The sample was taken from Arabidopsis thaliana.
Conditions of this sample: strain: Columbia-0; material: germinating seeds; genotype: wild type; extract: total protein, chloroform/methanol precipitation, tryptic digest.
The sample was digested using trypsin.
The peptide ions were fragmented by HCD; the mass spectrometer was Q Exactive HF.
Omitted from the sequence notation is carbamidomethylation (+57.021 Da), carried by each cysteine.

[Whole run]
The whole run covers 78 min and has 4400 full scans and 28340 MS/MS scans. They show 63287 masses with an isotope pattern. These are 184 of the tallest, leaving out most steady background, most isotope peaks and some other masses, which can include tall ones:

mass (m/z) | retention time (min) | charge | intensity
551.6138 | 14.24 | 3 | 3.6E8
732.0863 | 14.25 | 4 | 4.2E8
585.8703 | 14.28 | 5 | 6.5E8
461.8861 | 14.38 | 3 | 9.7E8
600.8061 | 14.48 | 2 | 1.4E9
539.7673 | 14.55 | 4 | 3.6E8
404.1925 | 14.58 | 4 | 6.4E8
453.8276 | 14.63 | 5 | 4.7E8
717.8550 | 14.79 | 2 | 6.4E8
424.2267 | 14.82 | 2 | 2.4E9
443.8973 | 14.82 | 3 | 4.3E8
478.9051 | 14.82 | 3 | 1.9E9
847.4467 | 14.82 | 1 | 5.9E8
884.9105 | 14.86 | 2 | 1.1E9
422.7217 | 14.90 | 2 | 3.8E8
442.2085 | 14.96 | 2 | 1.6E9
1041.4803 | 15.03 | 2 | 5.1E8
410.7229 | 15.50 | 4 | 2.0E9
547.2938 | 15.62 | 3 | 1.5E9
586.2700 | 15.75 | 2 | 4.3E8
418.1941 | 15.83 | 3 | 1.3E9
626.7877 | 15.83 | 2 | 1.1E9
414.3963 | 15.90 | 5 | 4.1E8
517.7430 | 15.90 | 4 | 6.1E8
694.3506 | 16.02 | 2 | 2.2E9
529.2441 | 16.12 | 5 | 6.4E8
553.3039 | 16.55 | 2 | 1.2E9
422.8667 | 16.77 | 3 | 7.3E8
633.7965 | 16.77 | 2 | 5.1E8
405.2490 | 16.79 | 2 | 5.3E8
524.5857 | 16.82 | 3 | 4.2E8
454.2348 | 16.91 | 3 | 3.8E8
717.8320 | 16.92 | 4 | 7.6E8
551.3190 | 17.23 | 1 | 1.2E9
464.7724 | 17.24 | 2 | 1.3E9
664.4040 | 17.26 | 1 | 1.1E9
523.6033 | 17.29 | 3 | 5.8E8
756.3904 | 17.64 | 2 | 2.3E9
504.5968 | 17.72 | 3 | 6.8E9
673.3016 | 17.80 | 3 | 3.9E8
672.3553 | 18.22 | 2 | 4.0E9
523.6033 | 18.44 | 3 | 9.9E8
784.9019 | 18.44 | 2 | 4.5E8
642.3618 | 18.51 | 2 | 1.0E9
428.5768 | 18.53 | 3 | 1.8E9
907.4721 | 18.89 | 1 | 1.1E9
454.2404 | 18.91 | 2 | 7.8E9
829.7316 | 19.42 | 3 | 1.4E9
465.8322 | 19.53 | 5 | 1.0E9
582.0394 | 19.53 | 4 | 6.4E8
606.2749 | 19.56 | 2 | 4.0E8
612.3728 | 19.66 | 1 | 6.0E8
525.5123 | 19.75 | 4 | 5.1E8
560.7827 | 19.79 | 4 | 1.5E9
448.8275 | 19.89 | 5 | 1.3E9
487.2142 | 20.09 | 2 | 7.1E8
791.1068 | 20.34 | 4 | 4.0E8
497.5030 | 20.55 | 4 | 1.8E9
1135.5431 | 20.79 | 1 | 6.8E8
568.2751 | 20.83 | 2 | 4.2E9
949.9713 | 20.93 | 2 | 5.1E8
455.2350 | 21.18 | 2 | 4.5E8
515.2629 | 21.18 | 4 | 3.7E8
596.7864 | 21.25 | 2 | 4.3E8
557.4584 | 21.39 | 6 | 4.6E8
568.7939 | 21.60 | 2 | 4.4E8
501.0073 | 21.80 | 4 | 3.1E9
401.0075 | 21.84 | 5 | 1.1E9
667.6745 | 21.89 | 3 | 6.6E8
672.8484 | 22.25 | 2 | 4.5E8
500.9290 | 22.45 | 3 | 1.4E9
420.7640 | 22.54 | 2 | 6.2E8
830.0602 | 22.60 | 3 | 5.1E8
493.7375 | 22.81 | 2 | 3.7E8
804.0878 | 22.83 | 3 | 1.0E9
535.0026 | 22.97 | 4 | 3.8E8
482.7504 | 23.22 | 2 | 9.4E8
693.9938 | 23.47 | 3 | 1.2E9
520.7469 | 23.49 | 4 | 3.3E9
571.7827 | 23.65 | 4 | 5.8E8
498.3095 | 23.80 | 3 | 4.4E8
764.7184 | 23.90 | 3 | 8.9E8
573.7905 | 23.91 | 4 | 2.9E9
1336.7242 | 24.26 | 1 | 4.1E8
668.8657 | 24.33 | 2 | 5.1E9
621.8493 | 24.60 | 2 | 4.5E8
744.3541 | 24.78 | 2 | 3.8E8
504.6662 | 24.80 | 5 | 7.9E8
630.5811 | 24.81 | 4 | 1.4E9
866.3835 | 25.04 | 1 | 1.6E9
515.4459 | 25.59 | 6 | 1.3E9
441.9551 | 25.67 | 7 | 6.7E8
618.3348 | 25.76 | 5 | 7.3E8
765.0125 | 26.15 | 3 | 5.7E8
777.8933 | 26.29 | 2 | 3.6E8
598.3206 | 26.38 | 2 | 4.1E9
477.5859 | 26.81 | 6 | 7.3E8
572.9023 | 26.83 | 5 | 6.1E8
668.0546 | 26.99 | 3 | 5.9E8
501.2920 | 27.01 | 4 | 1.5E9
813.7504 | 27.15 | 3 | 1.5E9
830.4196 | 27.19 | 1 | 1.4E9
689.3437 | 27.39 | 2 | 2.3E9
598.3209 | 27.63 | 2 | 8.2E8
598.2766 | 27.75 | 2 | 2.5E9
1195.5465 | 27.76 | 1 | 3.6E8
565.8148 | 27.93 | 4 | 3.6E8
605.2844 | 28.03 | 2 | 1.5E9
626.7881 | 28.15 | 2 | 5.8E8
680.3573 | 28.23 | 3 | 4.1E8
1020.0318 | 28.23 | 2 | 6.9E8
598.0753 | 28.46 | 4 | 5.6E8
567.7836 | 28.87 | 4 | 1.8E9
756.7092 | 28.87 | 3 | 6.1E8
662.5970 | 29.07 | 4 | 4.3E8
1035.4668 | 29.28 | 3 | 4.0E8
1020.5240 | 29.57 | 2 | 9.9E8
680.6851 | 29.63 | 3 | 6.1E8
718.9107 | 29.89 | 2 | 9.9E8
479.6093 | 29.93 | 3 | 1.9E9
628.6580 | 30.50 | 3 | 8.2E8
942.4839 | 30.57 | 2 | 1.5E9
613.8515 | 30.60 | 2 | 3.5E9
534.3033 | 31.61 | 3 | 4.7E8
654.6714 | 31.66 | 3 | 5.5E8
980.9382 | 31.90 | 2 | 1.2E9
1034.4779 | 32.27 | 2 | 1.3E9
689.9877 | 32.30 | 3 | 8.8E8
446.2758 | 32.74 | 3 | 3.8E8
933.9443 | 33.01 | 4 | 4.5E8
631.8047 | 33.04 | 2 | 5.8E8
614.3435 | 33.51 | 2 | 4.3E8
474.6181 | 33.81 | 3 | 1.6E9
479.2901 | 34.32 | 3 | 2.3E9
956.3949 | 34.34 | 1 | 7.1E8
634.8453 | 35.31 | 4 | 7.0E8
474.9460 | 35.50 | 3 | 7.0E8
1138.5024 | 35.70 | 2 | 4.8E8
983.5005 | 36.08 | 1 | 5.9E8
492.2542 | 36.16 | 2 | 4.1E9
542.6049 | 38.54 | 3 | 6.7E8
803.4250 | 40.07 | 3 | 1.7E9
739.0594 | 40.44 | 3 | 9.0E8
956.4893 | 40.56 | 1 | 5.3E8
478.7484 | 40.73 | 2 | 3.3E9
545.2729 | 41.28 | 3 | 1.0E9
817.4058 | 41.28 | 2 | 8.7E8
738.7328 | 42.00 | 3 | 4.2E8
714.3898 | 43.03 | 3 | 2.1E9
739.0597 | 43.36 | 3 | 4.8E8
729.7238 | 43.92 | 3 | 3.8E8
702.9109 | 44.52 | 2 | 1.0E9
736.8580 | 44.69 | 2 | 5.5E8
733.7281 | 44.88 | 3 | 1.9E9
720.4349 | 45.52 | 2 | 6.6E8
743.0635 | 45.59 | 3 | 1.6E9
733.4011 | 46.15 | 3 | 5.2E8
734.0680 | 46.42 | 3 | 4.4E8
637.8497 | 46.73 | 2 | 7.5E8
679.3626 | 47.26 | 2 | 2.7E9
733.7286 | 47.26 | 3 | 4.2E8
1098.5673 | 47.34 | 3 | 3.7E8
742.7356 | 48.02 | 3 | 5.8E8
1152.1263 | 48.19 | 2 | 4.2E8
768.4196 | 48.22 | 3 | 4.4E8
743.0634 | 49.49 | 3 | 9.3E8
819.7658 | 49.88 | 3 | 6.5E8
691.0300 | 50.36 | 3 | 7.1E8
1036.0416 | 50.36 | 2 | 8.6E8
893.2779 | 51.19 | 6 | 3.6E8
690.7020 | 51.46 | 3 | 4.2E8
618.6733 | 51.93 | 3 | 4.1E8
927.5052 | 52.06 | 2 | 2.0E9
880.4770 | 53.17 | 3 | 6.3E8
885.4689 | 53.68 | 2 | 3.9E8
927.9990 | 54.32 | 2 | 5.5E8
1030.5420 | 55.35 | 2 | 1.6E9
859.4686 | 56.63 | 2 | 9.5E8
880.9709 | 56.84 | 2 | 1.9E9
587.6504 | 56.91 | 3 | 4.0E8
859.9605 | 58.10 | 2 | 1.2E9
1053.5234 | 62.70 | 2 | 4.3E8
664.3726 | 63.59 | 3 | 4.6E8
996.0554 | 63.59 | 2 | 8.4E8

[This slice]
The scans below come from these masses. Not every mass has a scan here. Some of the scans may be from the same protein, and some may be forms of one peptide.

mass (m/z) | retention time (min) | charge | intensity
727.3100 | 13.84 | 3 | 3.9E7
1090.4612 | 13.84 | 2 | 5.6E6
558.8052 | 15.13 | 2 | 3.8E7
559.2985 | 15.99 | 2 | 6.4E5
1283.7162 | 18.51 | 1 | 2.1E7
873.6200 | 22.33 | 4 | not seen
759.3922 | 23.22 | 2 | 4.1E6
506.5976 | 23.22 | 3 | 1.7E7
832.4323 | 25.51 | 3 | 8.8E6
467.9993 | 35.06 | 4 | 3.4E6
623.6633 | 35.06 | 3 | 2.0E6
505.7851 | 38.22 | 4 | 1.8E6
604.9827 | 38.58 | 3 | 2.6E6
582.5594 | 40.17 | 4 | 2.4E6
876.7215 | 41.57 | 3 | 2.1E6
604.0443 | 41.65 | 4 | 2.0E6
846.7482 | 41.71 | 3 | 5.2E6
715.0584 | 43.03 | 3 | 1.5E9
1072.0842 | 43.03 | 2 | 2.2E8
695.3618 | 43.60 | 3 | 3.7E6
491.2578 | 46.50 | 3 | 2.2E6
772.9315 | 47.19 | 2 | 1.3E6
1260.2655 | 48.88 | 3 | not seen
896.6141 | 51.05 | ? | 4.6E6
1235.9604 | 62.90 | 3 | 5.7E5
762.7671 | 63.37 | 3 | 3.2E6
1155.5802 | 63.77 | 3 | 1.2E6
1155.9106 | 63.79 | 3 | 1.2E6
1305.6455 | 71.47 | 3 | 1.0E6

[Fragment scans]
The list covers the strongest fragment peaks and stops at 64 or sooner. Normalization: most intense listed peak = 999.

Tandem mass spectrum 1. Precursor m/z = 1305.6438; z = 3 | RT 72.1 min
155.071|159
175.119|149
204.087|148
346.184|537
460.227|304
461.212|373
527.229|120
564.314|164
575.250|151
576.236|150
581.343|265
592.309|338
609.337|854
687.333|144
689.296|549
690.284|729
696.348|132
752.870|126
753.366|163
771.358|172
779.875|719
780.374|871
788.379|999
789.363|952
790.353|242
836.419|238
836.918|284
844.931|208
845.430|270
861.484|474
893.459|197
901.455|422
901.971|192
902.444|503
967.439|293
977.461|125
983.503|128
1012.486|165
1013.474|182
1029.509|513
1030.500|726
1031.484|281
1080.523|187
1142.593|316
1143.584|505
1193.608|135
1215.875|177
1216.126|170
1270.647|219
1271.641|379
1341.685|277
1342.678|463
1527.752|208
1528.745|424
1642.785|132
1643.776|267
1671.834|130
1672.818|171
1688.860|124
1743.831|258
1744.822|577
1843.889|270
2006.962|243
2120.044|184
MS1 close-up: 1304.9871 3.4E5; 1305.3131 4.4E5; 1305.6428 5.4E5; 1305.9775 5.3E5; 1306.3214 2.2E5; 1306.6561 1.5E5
Peptide call: unknown

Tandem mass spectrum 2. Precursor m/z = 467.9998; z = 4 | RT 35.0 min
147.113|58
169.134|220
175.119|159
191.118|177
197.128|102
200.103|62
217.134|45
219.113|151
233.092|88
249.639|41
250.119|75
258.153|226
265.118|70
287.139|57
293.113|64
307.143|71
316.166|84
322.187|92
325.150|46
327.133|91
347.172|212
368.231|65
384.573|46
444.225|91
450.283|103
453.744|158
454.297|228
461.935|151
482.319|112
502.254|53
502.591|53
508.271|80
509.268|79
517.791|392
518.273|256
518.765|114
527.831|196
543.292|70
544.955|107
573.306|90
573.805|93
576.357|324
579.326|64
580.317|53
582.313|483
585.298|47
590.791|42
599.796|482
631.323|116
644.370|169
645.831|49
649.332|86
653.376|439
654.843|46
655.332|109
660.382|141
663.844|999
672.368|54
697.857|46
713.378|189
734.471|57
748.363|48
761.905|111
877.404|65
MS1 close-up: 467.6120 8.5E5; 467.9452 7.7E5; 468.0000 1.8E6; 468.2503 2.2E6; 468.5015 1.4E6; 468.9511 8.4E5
Peptide call: FAQPVYEAIRDEFRK - high
Peak identities: [(147.11, "y1+"), (169.13, "PV-CO internal"), (191.12, "a2+"), (197.13, "PV internal"), (200.10, "AQ internal"), (217.13, "y3-NH3++"), (219.11, "b2+"), (265.12, "YE-CO internal"), (293.11, "YE internal"), (347.17, "b3+"), (444.23, "b4+"), (450.28, "y3+"), (508.27, "y12+++"), (517.79, "y8++"), (543.29, "b5+"), (573.31, "y9-H2O++"), (573.81, "y9-NH3++"), (579.33, "y4+"), (582.31, "y9++"), (645.83, "b11++"), (654.84, "y10-H2O++"), (655.33, "y10-NH3++"), (663.84, "y10++"), (713.38, "y11++"), (761.91, "y12++")]

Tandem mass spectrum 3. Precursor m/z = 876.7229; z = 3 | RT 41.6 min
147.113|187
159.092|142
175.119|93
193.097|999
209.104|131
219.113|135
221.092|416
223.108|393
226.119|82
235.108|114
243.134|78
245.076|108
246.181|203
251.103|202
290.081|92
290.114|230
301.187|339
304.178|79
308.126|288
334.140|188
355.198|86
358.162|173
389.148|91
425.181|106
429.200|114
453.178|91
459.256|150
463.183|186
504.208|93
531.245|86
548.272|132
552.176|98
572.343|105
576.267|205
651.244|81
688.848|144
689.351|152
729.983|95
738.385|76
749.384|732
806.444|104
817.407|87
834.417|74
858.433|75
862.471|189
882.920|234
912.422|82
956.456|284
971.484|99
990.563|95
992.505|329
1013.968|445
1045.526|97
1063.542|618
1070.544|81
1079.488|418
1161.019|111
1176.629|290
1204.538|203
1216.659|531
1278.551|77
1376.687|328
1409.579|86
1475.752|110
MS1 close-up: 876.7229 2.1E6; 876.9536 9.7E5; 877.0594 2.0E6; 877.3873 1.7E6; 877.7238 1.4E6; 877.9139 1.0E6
Peptide call: GYSYMDFCEVCPEKLPNYEVK - high
Peak identities: [(147.11, "y1+"), (193.10, "a2+"), (221.09, "b2+"), (223.11, "YS-CO internal"), (246.18, "y2+"), (251.10, "YS internal"), (290.08, "CE internal"), (290.11, "b3-H2O+"), (308.13, "b3+"), (355.20, "PEK internal"), (389.15, "CEV internal"), (453.18, "b4-H2O+"), (504.21, "PNYE internal"), (552.18, "DFCE internal"), (688.85, "y11++"), (689.35, "y11++ 13C"), (738.39, "y12++"), (749.38, "y6+"), (862.47, "y7+"), (882.92, "y14++"), (956.46, "y15++"), (990.56, "y8+"), (1013.97, "y16++"), (1079.49, "y17++"), (1161.02, "y18++"), (1204.54, "y19++"), (1216.66, "y10+"), (1376.69, "y11+"), (1475.75, "y12+")]

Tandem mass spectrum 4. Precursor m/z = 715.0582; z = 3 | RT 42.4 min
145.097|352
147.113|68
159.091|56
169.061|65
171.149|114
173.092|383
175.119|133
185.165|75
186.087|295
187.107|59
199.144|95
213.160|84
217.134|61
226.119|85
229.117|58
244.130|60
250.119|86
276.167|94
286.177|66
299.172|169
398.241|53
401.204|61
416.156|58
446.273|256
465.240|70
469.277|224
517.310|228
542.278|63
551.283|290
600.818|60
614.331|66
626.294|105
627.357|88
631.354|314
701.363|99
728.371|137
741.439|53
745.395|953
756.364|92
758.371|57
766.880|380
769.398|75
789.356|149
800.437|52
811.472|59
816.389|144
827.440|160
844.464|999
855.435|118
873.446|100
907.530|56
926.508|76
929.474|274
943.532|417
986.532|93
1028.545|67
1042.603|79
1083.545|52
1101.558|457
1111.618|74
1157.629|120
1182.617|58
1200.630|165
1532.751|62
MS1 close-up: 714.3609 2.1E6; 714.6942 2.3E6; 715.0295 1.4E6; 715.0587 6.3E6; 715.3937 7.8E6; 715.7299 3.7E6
Peptide call: TALDKWGTIDVVVNNAGITR - high
Peak identities: [(145.10, "a2+"), (159.09, "Imm-W"), (171.15, "VV-CO internal"), (173.09, "b2+"), (175.12, "y1+"), (186.09, "NA internal"), (199.14, "VV internal"), (229.12, "LD internal"), (244.13, "DK internal"), (276.17, "y2+"), (286.18, "b3+"), (401.20, "b4+"), (446.27, "y4+"), (517.31, "y5+"), (542.28, "b10-H2O++"), (551.28, "b10++"), (600.82, "b11++"), (614.33, "y6-NH3+"), (631.35, "y6+"), (728.37, "y7-NH3+"), (745.40, "y7+"), (827.44, "y8-NH3+"), (844.46, "y8+"), (855.44, "b8-H2O+"), (873.45, "b8+"), (926.51, "y9-NH3+"), (943.53, "y9+"), (986.53, "b9+"), (1042.60, "y10+"), (1083.55, "b10-H2O+"), (1101.56, "b10+"), (1157.63, "y11+"), (1182.62, "b11-H2O+"), (1200.63, "b11+")]

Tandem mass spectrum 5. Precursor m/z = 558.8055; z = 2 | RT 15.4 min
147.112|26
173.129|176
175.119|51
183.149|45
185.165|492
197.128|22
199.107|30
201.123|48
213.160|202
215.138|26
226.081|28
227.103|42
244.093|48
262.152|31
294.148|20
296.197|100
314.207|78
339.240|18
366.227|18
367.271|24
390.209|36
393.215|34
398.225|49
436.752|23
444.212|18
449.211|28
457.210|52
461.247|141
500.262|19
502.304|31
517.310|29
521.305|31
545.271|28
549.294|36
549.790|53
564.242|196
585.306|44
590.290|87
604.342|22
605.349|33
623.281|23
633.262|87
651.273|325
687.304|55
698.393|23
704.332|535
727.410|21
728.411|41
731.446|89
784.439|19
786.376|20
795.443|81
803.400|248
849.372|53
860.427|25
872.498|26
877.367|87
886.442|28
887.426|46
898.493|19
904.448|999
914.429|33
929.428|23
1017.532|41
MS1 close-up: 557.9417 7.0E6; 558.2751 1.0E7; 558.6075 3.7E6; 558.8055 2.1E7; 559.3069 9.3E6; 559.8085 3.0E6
Peptide call: VITVNEAQSR - high
Peak identities: [(173.13, "TV-CO internal"), (175.12, "y1+"), (185.17, "a2+"), (197.13, "IT-H2O internal"), (201.12, "TV internal"), (213.16, "b2+"), (215.14, "IT internal"), (226.08, "NE-H2O internal"), (244.09, "NE internal"), (262.15, "y2+"), (296.20, "b3-H2O+"), (314.21, "b3+"), (390.21, "y3+"), (444.21, "TVNE internal"), (461.25, "y4+"), (500.26, "y9-H2O++"), (590.29, "y5+"), (687.30, "y6-NH3+"), (704.33, "y6+"), (786.38, "y7-NH3+"), (803.40, "y7+"), (886.44, "y8-H2O+"), (887.43, "y8-NH3+"), (904.45, "y8+"), (1017.53, "y9+")]

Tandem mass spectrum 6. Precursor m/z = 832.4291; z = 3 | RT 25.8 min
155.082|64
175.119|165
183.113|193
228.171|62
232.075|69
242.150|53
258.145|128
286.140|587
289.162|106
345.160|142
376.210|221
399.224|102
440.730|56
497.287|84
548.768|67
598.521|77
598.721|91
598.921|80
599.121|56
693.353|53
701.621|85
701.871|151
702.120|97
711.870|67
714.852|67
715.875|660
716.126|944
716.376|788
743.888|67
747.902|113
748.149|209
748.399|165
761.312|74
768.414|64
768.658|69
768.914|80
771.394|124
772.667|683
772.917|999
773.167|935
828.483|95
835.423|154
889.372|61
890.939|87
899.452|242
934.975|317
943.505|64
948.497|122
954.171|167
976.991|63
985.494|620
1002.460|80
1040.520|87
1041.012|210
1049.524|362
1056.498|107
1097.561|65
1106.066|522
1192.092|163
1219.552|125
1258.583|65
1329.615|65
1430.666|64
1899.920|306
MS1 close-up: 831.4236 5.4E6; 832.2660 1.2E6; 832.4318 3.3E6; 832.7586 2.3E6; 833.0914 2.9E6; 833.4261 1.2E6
Peptide call: ASASAVAFGMGLFSEKGNLGPGRNR via the M+1 peak - low
Peak identities: [(175.12, "y1+"), (289.16, "y2+"), (716.38, "y13++"), (772.92, "y14++")]

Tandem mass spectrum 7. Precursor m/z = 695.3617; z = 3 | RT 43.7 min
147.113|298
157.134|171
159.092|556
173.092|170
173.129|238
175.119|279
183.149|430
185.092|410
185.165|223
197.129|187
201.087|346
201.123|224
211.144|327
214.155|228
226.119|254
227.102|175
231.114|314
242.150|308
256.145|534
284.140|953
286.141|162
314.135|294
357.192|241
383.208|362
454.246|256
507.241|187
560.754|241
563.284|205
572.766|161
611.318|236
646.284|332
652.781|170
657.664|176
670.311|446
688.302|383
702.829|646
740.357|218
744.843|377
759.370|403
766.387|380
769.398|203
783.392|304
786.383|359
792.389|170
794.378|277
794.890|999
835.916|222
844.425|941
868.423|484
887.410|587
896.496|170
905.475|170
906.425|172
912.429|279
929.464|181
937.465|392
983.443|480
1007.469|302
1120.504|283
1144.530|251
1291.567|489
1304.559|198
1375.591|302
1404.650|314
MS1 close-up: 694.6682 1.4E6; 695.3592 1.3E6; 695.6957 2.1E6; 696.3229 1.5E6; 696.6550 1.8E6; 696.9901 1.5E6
Peptide call: IPWVAILGNHDQESTFTR - high
Peak identities: [(159.09, "Imm-W"), (175.12, "y1+"), (183.15, "a2+"), (211.14, "b2+"), (256.15, "PW-CO internal"), (284.14, "PW internal"), (357.19, "WVA internal"), (383.21, "PWV internal"), (454.25, "PWVA internal"), (560.75, "y9++"), (563.28, "y15+++"), (611.32, "y5+"), (646.28, "y11++"), (657.66, "y17+++"), (702.83, "y12++"), (740.36, "y6+"), (759.37, "y13++"), (786.38, "y14-NH3++"), (794.89, "y14++"), (835.92, "y15-NH3++"), (844.43, "y15++"), (868.42, "y7+"), (937.47, "y16++"), (983.44, "y8+"), (1120.50, "y9+"), (1291.57, "y11+"), (1404.65, "y12+")]

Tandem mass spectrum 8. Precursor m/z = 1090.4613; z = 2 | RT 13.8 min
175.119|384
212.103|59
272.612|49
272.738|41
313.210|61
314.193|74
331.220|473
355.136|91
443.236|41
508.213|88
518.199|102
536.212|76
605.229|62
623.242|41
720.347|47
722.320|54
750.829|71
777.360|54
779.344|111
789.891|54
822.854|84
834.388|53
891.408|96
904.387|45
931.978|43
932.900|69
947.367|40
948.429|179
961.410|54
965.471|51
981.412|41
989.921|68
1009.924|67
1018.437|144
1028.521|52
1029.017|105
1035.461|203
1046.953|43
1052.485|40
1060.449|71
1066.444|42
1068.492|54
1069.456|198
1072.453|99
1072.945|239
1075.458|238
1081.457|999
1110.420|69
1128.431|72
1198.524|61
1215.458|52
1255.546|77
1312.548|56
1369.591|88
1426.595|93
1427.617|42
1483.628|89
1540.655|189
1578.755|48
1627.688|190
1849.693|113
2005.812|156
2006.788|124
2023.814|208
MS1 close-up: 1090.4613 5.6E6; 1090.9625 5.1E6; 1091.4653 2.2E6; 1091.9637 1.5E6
Peptide call: SGGGGGYSGGGGGGYSGGGGGGYERR - high
Peak identities: [(175.12, "y1+"), (313.21, "y2-H2O+"), (314.19, "y2-NH3+"), (331.22, "y2+"), (355.14, "b6-H2O+"), (443.24, "y3-NH3+"), (508.21, "a7+"), (518.20, "b7-H2O+"), (536.21, "b7+"), (605.23, "b8-H2O+"), (623.24, "b8+"), (720.35, "y6-NH3+"), (722.32, "y16++"), (750.83, "y17++"), (777.36, "y7-NH3+"), (779.34, "y18++"), (822.85, "y19++"), (834.39, "y8-NH3+"), (891.41, "y9-NH3+"), (904.39, "y20++"), (932.90, "y21++"), (947.37, "b14-H2O+"), (948.43, "y10-NH3+"), (961.41, "y22++"), (981.41, "y23-NH3++"), (989.92, "y23++"), (1009.92, "y24-NH3++"), (1018.44, "y24++"), (1035.46, "y11-NH3+"), (1046.95, "y25++"), (1052.49, "y11+"), (1081.46, "precursor-H2O++"), (1110.42, "b15-H2O+"), (1128.43, "b15+"), (1198.52, "y12-NH3+"), (1215.46, "b16+"), (1255.55, "y13-NH3+"), (1312.55, "y14-NH3+"), (1369.59, "y15-NH3+"), (1426.60, "y16-NH3+"), (1483.63, "y17-NH3+"), (1540.66, "y18-NH3+"), (1627.69, "y19-NH3+"), (1849.69, "b24+"), (2005.81, "b25+")]

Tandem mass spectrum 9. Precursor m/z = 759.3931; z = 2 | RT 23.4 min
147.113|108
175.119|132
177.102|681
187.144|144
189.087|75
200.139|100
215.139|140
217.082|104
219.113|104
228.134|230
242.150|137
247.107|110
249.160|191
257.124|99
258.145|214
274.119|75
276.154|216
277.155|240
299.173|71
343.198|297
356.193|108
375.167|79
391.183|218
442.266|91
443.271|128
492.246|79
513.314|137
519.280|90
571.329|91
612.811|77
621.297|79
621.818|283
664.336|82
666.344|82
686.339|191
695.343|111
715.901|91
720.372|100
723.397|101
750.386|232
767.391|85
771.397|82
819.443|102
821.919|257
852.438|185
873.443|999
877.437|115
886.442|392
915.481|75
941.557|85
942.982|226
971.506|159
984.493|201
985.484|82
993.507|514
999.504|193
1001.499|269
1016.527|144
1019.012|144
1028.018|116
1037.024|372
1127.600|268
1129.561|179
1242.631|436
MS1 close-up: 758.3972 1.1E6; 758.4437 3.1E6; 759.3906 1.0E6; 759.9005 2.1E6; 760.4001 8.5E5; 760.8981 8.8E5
Peptide call: SRGFGFVTFKDEK - high
Peak identities: [(147.11, "y1+"), (258.15, "y2-H2O+"), (276.15, "y2+"), (391.18, "y3+"), (492.25, "TFKD internal"), (519.28, "y4+"), (612.81, "b11-H2O++"), (621.82, "b11++"), (666.34, "y5+"), (686.34, "b12++"), (750.39, "precursor-H2O++"), (767.39, "y6+"), (852.44, "b8+"), (971.51, "a9+"), (999.50, "b9+"), (1127.60, "b10+"), (1242.63, "b11+")]

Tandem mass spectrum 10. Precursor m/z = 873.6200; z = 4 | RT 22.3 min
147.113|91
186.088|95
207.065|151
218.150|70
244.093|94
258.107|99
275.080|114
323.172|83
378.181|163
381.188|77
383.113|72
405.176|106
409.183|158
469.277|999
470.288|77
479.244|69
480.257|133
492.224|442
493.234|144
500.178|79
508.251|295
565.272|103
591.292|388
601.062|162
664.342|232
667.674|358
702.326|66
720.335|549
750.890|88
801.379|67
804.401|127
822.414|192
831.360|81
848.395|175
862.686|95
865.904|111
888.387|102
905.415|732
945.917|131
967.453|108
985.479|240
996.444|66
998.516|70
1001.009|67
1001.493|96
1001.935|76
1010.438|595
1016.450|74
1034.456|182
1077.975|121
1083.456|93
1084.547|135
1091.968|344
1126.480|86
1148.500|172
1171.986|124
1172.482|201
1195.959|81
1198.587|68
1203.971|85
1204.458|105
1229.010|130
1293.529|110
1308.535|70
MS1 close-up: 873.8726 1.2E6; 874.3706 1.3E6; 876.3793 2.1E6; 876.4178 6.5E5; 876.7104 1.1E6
Peptide call: VGDHVGVGTYVNSCRECEYCNEGQEVNCAK via the M+1 peak - high
Peak identities: [(147.11, "y1+"), (186.09, "GQ internal"), (218.15, "y2+"), (244.09, "NE internal"), (258.11, "QE internal"), (275.08, "CN internal"), (378.18, "y3+"), (381.19, "a4+"), (409.18, "b4+"), (480.26, "a5+"), (492.22, "y4+"), (508.25, "b5+"), (565.27, "b6+"), (591.29, "y5+"), (664.34, "b7+"), (702.33, "y6-H2O+"), (720.34, "y6+"), (801.38, "b15++"), (804.40, "b9-H2O+"), (822.41, "b9+"), (831.36, "y7-NH3+"), (848.40, "y7+"), (862.69, "b22+++"), (865.90, "b16++"), (888.39, "y8-NH3+"), (905.42, "y8+"), (945.92, "b17++"), (985.48, "b10+"), (1010.44, "b18++"), (1016.45, "y9-H2O+"), (1034.46, "y9+"), (1083.46, "b19-NH3++"), (1084.55, "b11+"), (1091.97, "b19++"), (1148.50, "y10+"), (1171.99, "b20++"), (1172.48, "b20++ 13C"), (1198.59, "b12+"), (1203.97, "y19++"), (1229.01, "b21++"), (1293.53, "b22++"), (1308.54, "y11+")]

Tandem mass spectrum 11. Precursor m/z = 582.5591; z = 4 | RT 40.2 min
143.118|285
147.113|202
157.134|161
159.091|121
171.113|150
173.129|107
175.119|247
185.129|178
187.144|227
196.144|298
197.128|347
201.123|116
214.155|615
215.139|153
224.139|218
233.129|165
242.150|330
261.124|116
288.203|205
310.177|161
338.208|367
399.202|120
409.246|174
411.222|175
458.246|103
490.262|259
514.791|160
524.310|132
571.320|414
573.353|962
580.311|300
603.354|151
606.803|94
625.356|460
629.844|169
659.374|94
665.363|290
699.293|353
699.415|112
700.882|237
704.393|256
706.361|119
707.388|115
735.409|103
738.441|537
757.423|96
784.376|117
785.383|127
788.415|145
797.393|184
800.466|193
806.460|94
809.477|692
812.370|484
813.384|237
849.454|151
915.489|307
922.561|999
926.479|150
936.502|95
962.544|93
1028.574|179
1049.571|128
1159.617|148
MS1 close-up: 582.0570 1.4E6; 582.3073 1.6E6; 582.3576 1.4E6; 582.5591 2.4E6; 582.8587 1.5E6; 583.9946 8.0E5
Peptide call: SAMHNTGILAAVMLDTKGPEIR via the M+2 peak - high
Peak identities: [(175.12, "y1+"), (242.15, "AAV internal"), (288.20, "y2+"), (458.25, "y8++"), (514.79, "y9++"), (571.32, "y5+"), (580.31, "y10++"), (629.84, "y11++"), (665.36, "y12++"), (699.29, "b7+"), (699.42, "y6+"), (700.88, "y13++"), (757.42, "y14++"), (784.38, "a8+"), (785.38, "a8+ 13C"), (800.47, "y7+"), (812.37, "b8+"), (915.49, "y8+"), (1028.57, "y9+"), (1159.62, "y10+")]

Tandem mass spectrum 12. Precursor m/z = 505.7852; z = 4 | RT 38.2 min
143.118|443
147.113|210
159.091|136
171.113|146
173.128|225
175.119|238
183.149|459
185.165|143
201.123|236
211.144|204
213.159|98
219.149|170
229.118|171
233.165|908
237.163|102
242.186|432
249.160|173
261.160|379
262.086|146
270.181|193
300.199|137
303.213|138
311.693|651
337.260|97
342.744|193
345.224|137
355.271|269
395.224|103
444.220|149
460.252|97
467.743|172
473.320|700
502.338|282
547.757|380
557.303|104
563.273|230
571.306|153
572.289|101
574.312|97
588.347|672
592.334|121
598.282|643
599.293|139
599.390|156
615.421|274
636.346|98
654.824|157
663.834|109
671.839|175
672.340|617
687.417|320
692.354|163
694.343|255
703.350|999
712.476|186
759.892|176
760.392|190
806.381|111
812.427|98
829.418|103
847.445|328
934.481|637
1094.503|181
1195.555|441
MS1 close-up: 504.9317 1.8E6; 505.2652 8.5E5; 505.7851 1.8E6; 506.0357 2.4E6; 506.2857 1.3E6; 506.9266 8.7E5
Peptide call: LFLKIPITCSCVDGIRK - high
Peak identities: [(143.12, "GI-CO internal"), (147.11, "y1+"), (171.11, "GI internal"), (183.15, "IP-CO internal"), (211.14, "IP internal"), (233.17, "a2+"), (237.16, "y4++"), (242.19, "LK internal"), (261.16, "b2+"), (262.09, "TC internal"), (303.21, "y2+"), (355.27, "LKI internal"), (467.74, "y8++"), (473.32, "y4+"), (502.34, "b4+"), (547.76, "y9++"), (588.35, "y5+"), (598.28, "y10++"), (615.42, "b5+"), (636.35, "y16+++"), (654.82, "y11++"), (687.42, "y6+"), (694.34, "y12-H2O++"), (703.35, "y12++"), (712.48, "b6+"), (759.89, "y13++"), (760.39, "y13++ 13C"), (847.45, "y7+"), (934.48, "y8+"), (1094.50, "y9+"), (1195.56, "y10+")]

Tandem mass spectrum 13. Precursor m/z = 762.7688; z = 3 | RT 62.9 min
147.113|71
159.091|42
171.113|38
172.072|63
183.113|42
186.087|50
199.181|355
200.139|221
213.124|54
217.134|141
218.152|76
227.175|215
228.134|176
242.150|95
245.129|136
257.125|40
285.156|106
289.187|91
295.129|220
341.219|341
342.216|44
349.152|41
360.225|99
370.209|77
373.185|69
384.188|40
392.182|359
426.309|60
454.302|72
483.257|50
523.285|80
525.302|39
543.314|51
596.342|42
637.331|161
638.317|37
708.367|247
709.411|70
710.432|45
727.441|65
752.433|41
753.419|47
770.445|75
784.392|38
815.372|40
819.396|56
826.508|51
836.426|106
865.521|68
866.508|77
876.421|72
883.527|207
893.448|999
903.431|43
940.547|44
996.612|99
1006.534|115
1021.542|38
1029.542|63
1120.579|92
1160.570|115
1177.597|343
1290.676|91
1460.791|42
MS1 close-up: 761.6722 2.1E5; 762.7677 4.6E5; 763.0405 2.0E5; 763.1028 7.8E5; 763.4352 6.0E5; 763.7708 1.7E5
Peptide call: IINISSVVGLIGNIGQANYAAAK - high
Peak identities: [(147.11, "y1+"), (171.11, "GL internal"), (172.07, "GN internal"), (186.09, "GQ internal"), (199.18, "a2+"), (200.14, "y2-H2O+"), (218.15, "y2+"), (227.18, "b2+"), (228.13, "IN internal"), (257.13, "GQA internal"), (285.16, "IGN internal"), (289.19, "y3+"), (341.22, "b3+"), (342.22, "y4-H2O+"), (349.15, "ANY internal"), (360.23, "y4+"), (370.21, "IGQA internal"), (426.31, "a4+"), (454.30, "b4+"), (523.29, "y5+"), (637.33, "y6+"), (708.37, "y7+"), (727.44, "b7+"), (819.40, "y8-NH3+"), (826.51, "b8+"), (836.43, "y8+"), (865.52, "b9-H2O+"), (866.51, "b9-NH3+"), (876.42, "y9-NH3+"), (883.53, "b9+"), (893.45, "y9+"), (996.61, "b10+"), (1006.53, "y10+"), (1120.58, "y11+"), (1160.57, "y12-NH3+"), (1177.60, "y12+"), (1290.68, "y13+"), (1460.79, "y15+")]

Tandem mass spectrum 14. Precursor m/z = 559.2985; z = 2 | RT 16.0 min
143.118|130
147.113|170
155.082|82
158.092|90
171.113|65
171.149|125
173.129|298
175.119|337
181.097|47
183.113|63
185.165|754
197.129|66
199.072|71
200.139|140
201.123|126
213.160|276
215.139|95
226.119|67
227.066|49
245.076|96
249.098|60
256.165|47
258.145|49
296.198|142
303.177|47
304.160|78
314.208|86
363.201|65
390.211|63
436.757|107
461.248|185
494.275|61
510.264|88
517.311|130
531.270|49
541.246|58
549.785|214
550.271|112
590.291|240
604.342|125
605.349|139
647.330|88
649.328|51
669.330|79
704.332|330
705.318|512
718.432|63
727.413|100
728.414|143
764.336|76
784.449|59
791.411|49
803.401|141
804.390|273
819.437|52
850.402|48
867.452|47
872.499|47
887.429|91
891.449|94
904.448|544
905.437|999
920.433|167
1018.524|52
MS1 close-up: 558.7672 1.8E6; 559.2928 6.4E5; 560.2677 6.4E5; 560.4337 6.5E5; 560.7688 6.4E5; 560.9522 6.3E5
Relative to scan 5, the neutral mass is about 0.99 Da heavier. Shared peaks include scan 5's b2+, b3+, y1+, y3+, y4+ and y5+. Shifted by that mass: scan 5's y6+ to 705.32, y7+ to 804.39, y8+ to 905.44, y9+ to 1018.52.
Peptide call: VITVN(deam)EAQSR - high
Peak identities: [(158.09, "y1-NH3+"), (173.13, "TV-CO internal"), (175.12, "y1+"), (183.11, "TV-H2O internal"), (185.17, "a2+"), (197.13, "IT-H2O internal"), (201.12, "TV internal"), (213.16, "b2+"), (215.14, "IT internal"), (227.07, "N(deam)E-H2O internal"), (245.08, "N(deam)E internal"), (296.20, "b3-H2O+"), (314.21, "b3+"), (390.21, "y3+"), (461.25, "y4+"), (590.29, "y5+"), (705.32, "y6+"), (804.39, "y7+"), (887.43, "y8-H2O+"), (905.44, "y8+"), (1018.52, "y9+")]

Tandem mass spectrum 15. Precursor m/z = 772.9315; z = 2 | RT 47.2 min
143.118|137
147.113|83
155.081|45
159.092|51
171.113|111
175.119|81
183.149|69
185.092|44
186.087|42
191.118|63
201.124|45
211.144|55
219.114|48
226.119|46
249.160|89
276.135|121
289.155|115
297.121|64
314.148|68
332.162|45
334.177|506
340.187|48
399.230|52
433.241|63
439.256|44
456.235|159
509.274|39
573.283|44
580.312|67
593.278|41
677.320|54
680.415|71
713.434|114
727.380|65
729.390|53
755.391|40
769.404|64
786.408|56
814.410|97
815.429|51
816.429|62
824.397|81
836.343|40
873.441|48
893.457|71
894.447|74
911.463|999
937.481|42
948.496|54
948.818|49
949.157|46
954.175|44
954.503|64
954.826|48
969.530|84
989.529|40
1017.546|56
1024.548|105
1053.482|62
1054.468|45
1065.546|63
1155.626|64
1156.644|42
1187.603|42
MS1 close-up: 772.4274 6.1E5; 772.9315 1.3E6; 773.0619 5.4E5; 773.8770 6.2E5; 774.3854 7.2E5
Peptide call: AFGLSVTVFSTSISK via the M+1 peak - medium
Peak identities: [(147.11, "y1+"), (191.12, "a2+"), (219.11, "b2+"), (276.14, "b3+"), (769.40, "y7+"), (969.53, "y9+"), (1155.63, "y11+")]

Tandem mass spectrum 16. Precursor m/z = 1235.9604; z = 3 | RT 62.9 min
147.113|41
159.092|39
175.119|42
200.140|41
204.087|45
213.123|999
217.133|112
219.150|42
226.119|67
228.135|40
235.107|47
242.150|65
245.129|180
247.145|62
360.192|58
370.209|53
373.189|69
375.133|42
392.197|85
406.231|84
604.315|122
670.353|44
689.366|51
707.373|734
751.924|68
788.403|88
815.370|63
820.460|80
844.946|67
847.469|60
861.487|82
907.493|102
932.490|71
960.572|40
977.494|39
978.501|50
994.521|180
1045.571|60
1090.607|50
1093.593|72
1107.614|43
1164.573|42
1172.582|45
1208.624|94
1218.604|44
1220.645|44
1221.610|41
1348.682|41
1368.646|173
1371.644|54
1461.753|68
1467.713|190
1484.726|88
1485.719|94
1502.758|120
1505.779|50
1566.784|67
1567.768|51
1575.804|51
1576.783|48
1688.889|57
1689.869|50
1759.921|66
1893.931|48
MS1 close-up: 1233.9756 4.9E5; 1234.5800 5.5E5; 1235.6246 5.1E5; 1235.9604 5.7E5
Peptide call: LDQELPHVLSSELN(deam)LAGSSFVVCDVSSLPGFSTAK via the M+1 peak - fairly high
Peak identities: [(147.11, "y1+"), (200.14, "y2-H2O+"), (242.15, "LAG internal"), (375.13, "VCD internal"), (406.23, "y4+"), (689.37, "y7-H2O+"), (707.37, "y7+"), (820.46, "y8+"), (907.49, "y9+"), (932.49, "b8+"), (977.49, "y10-NH3+"), (978.50, "y10-NH3+ 13C"), (994.52, "y10+"), (1045.57, "b9+"), (1093.59, "y11+"), (1208.62, "y12+"), (1348.68, "b12+"), (1368.65, "y13+"), (1461.75, "b13+"), (1467.71, "y14+"), (1566.78, "y15+"), (1567.77, "b30-H2O++"), (1576.78, "b14+"), (1689.87, "b15+")]

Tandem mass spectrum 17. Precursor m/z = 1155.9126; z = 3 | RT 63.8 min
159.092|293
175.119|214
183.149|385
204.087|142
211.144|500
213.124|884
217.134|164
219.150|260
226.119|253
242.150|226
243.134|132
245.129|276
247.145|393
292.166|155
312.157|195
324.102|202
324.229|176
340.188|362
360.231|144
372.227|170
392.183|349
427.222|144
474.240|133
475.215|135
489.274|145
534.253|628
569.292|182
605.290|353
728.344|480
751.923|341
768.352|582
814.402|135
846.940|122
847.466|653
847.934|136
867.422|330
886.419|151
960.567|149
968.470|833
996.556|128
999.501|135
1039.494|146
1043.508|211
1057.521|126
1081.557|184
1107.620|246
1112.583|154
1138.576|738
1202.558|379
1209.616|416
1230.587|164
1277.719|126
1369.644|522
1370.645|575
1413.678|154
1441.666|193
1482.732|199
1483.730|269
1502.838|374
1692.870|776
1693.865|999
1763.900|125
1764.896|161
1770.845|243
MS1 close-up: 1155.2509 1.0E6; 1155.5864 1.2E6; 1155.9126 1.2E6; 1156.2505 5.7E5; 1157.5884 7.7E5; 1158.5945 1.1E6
Peptide call: YCYKIPVDYPLESAAPLLCAGITVYAPMMR via the M+3 peak - high
Peak identities: [(175.12, "y1+"), (242.15, "AGI internal"), (312.16, "PVD internal"), (324.10, "b2+"), (324.23, "PLL internal"), (340.19, "PLE internal"), (427.22, "PLES internal"), (534.25, "y4+"), (569.29, "PLESAA internal"), (605.29, "y5+"), (728.34, "b5+"), (768.35, "y6+"), (846.94, "y15++"), (867.42, "y7+"), (968.47, "y8+"), (1039.49, "b8+"), (1081.56, "y9+"), (1138.58, "y10+"), (1202.56, "b9+"), (1209.62, "y11+"), (1369.64, "y12+"), (1370.65, "y12+ 13C"), (1482.73, "y13+"), (1483.73, "y13+ 13C"), (1692.87, "y15+"), (1693.87, "y15+ 13C"), (1763.90, "y16+"), (1764.90, "y16+ 13C"), (1770.85, "b15+")]

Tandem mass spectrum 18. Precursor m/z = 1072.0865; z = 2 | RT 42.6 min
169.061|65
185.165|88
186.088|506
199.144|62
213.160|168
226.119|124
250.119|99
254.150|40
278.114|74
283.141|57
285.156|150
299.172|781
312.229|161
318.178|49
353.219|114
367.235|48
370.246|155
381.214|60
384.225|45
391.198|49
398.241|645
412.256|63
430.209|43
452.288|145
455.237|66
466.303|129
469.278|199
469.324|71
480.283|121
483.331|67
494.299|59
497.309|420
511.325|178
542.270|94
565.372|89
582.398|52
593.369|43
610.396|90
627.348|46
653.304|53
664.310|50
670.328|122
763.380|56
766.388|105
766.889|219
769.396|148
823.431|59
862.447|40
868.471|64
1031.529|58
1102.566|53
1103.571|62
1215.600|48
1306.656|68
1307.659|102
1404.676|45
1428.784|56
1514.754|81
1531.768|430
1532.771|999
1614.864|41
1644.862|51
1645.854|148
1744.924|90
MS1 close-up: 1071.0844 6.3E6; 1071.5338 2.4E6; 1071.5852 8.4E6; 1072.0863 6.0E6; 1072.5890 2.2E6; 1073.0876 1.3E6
Peptide call: TALDKWGTIDVVVNNAGITR - low
Peak identities: [(542.27, "b10-H2O++"), (627.35, "y12-NH3++"), (1428.78, "y14+"), (1614.86, "y15+")]
Likely interfering peptide: GQLVVIPQGFAYVVQSHGNK, charge 2, m/z 1071.08; its peaks: b2+ 186.09, b3+ 299.17, y3+ 318.18, b4+ 398.24, y4+ 455.24, b5+ 497.31, b6+ 610.40, y6+ 670.33, y7+ 769.40, y9+ 1031.53, y10+ 1102.57, y12+ 1306.66, y14+ 1531.77

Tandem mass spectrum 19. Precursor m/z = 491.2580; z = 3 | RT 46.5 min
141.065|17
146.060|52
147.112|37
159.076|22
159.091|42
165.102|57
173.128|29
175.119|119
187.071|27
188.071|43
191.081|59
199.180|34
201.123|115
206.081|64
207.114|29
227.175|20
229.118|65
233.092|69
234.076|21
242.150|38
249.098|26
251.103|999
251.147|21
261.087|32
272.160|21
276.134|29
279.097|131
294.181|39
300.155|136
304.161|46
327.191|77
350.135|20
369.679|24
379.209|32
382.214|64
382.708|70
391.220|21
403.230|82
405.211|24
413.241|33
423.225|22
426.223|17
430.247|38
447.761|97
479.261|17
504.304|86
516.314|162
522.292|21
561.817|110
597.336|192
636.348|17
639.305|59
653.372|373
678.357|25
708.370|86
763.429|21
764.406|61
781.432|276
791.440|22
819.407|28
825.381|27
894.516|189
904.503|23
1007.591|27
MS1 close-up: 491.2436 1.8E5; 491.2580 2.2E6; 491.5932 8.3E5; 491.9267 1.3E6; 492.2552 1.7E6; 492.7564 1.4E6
Peptide call: DYADILQHLVER - high
Peak identities: [(159.08, "AD-CO internal"), (175.12, "y1+"), (187.07, "AD internal"), (199.18, "IL-CO internal"), (201.12, "DI-CO internal"), (227.18, "IL internal"), (229.12, "DI internal"), (242.15, "LQ internal"), (251.10, "a2+"), (261.09, "b2-H2O+"), (279.10, "b2+"), (300.16, "ADI internal"), (304.16, "y2+"), (327.19, "y5++"), (350.14, "b3+"), (379.21, "LQH internal"), (382.21, "y6-H2O++"), (382.71, "y6-NH3++"), (391.22, "y6++"), (403.23, "y3+"), (413.24, "ADIL internal"), (447.76, "y7++"), (479.26, "HLVE internal"), (504.30, "y8++"), (516.31, "y4+"), (561.82, "y9++"), (597.34, "y10++"), (636.35, "y5-NH3+"), (653.37, "y5+"), (764.41, "y6-NH3+"), (781.43, "y6+"), (894.52, "y7+"), (1007.59, "y8+")]

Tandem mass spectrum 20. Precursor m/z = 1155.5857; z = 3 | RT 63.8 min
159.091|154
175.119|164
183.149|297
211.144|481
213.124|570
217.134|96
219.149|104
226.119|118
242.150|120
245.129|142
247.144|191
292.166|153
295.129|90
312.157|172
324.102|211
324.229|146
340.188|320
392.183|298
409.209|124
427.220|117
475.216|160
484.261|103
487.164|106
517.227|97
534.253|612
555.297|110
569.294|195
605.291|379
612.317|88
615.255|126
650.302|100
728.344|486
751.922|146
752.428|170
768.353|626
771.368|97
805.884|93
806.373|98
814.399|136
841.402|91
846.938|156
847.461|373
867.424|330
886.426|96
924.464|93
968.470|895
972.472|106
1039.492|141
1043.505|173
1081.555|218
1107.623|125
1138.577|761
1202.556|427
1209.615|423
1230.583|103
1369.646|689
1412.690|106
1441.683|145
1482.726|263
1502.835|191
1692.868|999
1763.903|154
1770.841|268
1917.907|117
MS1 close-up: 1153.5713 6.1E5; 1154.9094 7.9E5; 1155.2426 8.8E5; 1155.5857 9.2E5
Peptide call: YCYKIPVDYPLESAAPLLCAGITVYAPMMR via the M+2 peak - high
Peak identities: [(175.12, "y1+"), (183.15, "IP-CO internal"), (211.14, "IP internal"), (242.15, "AGI internal"), (292.17, "YK internal"), (312.16, "PVD internal"), (324.10, "b2+"), (324.23, "PLL internal"), (340.19, "PLE internal"), (427.22, "PLES internal"), (475.22, "PVDY internal"), (484.26, "PLLC internal"), (487.16, "b3+"), (517.23, "y4-NH3+"), (534.25, "y4+"), (555.30, "PLLCA internal"), (569.29, "PLESAA internal"), (605.29, "y5+"), (612.32, "PLLCAG internal"), (615.26, "b4+"), (650.30, "b10++"), (728.34, "b5+"), (768.35, "y6+"), (771.37, "b12++"), (805.88, "b13-H2O++"), (806.37, "b13-NH3++"), (841.40, "b14-H2O++"), (846.94, "y15++"), (867.42, "y7+"), (924.46, "b7+"), (968.47, "y8+"), (1039.49, "b8+"), (1081.56, "y9+"), (1138.58, "y10+"), (1202.56, "b9+"), (1209.62, "y11+"), (1369.65, "y12+"), (1412.69, "b11+"), (1482.73, "y13+"), (1692.87, "y15+"), (1763.90, "y16+"), (1770.84, "b15+")]

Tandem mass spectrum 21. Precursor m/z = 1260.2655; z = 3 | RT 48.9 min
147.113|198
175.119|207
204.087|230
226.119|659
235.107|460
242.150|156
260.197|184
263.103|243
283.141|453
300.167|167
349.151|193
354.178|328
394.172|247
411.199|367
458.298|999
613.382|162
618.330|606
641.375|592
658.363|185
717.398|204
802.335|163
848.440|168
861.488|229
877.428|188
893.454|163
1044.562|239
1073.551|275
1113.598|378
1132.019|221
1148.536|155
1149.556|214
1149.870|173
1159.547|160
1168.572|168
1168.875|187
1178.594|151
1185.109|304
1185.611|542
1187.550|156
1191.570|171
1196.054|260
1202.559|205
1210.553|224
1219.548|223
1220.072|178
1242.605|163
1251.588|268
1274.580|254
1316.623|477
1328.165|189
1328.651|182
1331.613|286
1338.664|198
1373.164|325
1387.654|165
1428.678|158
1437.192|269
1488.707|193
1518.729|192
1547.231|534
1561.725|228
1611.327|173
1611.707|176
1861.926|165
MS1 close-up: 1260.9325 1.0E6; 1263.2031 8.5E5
Peptide call: no reliable match

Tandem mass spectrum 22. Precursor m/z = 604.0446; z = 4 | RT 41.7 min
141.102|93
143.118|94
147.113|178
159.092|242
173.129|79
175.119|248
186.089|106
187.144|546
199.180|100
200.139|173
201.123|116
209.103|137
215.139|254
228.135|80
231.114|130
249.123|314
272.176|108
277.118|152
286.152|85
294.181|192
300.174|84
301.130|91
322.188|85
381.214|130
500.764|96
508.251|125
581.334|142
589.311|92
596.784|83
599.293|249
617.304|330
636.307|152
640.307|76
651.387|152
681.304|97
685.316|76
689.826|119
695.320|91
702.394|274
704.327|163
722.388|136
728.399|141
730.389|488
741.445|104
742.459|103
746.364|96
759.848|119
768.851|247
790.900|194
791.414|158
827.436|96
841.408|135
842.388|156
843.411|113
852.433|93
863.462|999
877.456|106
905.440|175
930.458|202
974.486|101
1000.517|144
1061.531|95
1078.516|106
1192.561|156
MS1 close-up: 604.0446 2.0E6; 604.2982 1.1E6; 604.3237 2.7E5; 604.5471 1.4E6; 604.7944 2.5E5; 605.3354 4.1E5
Peptide call: ERFPSLFEEDYHPDVYTIR - high
Peak identities: [(175.12, "y1+"), (286.15, "b2+"), (500.76, "y8++"), (589.31, "a5+"), (599.29, "b5-H2O+"), (617.30, "b5+"), (651.39, "y5+"), (695.32, "y11-H2O++"), (702.39, "a6+"), (704.33, "y11++"), (730.39, "b6+"), (759.85, "y12-H2O++"), (768.85, "y12++"), (842.39, "y13++"), (863.46, "y7+"), (877.46, "b7+"), (1000.52, "y8+")]

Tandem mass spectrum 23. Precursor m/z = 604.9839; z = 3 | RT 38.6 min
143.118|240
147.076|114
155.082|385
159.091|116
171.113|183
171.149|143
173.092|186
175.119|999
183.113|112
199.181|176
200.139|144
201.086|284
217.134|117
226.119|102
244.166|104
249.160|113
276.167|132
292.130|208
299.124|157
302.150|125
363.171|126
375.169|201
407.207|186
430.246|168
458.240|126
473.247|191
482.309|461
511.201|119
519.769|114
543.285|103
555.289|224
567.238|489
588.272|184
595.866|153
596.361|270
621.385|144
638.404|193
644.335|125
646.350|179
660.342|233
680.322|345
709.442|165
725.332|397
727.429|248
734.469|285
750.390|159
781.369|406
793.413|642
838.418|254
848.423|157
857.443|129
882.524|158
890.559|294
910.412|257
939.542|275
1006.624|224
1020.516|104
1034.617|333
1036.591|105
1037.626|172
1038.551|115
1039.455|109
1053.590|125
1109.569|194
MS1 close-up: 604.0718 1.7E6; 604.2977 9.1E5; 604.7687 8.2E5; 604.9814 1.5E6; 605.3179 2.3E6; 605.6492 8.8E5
Peptide call: EALYQVASLLHDNPSR - high
Peak identities: [(173.09, "a2+"), (175.12, "y1+"), (201.09, "b2+"), (363.17, "y6++"), (473.25, "y4+"), (519.77, "y9++"), (555.29, "y10++"), (588.27, "y5+"), (660.34, "y12-NH3++"), (725.33, "y6+"), (750.39, "y13++"), (838.42, "y7+"), (1020.52, "y9-H2O+"), (1109.57, "y10+")]

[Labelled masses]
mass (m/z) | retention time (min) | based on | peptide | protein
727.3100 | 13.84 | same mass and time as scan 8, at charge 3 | SGGGGGYSGGGGGGYSGGGGGGYERR | RBG8
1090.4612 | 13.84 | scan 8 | SGGGGGYSGGGGGGYSGGGGGGYERR | RBG8
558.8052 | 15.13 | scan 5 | VITVNEAQSR | RBG8
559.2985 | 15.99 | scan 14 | VITVN(deam)EAQSR | RBG8
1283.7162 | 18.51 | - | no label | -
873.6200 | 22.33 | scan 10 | VGDHVGVGTYVNSCRECEYCNEGQEVNCAK via the M+1 peak | CAD1
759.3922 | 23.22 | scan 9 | SRGFGFVTFKDEK | RBG8 (or a close relative)
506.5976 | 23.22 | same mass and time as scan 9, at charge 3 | SRGFGFVTFKDEK | RBG8 (or a close relative)
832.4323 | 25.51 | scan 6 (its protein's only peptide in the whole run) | ASASAVAFGMGLFSEKGNLGPGRNR via the M+1 peak (only a guess) | Multiple inositol polyphosphate phosphatase 1 (A0A7G2DS08), if the peptide is right (rests on one peptide)
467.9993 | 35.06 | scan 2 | FAQPVYEAIRDEFRK | AED3
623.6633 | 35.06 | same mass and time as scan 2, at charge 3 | FAQPVYEAIRDEFRK | AED3
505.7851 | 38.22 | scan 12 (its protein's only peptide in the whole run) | LFLKIPITCSCVDGIRK | LYM1 (or a close relative) (rests on one peptide)
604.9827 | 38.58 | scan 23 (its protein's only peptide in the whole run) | EALYQVASLLHDNPSR | K Homology domain-containing protein (A0A178W8B4) (rests on one peptide)
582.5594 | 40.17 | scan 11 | SAMHNTGILAAVMLDTKGPEIR via the M+2 peak | MAH20.13
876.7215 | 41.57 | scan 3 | GYSYMDFCEVCPEKLPNYEVK | ARD2 (or a close relative)
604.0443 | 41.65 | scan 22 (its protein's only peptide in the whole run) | ERFPSLFEEDYHPDVYTIR | Multiple inositol polyphosphate phosphatase 1 (A0A7G2DS08) (rests on one peptide)
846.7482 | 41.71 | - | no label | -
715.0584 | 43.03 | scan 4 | TALDKWGTIDVVVNNAGITR | At1g24360
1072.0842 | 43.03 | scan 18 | TALDKWGTIDVVVNNAGITR (uncertain) | At1g24360, if the peptide is right
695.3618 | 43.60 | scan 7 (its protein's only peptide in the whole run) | IPWVAILGNHDQESTFTR | PAP29 (rests on one peptide)
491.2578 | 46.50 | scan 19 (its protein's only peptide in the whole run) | DYADILQHLVER | S-ACP-DES1 (rests on one peptide)
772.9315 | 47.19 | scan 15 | AFGLSVTVFSTSISK via the M+1 peak (uncertain) | CAD1, if the peptide is right
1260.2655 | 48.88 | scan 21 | no label | -
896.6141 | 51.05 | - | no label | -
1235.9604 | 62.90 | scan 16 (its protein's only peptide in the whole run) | LDQELPHVLSSELN(deam)LAGSSFVVCDVSSLPGFSTAK via the M+1 peak | At5g48480 (rests on one peptide)
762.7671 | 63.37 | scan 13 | IINISSVVGLIGNIGQANYAAAK | At1g24360
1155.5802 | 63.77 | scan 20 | YCYKIPVDYPLESAAPLLCAGITVYAPMMR via the M+2 peak | CAD1
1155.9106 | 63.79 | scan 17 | YCYKIPVDYPLESAAPLLCAGITVYAPMMR via the M+3 peak | CAD1
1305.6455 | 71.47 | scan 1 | no label | -

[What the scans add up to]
- Scans 4 and 13: 2 peptides of 3-oxoacyl-[acyl-carrier-protein] reductase, chloroplastic (At1g24360, P33207). These scans cover residues 147-166 and 208-230 of its 319 residues. Scan 18 may belong here too.
- Scans 5, 8, 9 and 14: 3 peptides of Glycine-rich RNA-binding protein 8 (RBG8, Q03251). These scans cover residues 46-58, 76-85 and 103-128 of its 169 residues. 1 of the peptides could also come from a close relative.
- Scans 10, 17 and 20: 2 peptides of Probable cinnamyl alcohol dehydrogenase 1 (CAD1, Q9CAI3). These scans cover residues 88-117 and 146-175 of its 355 residues. Scan 15 may belong here too.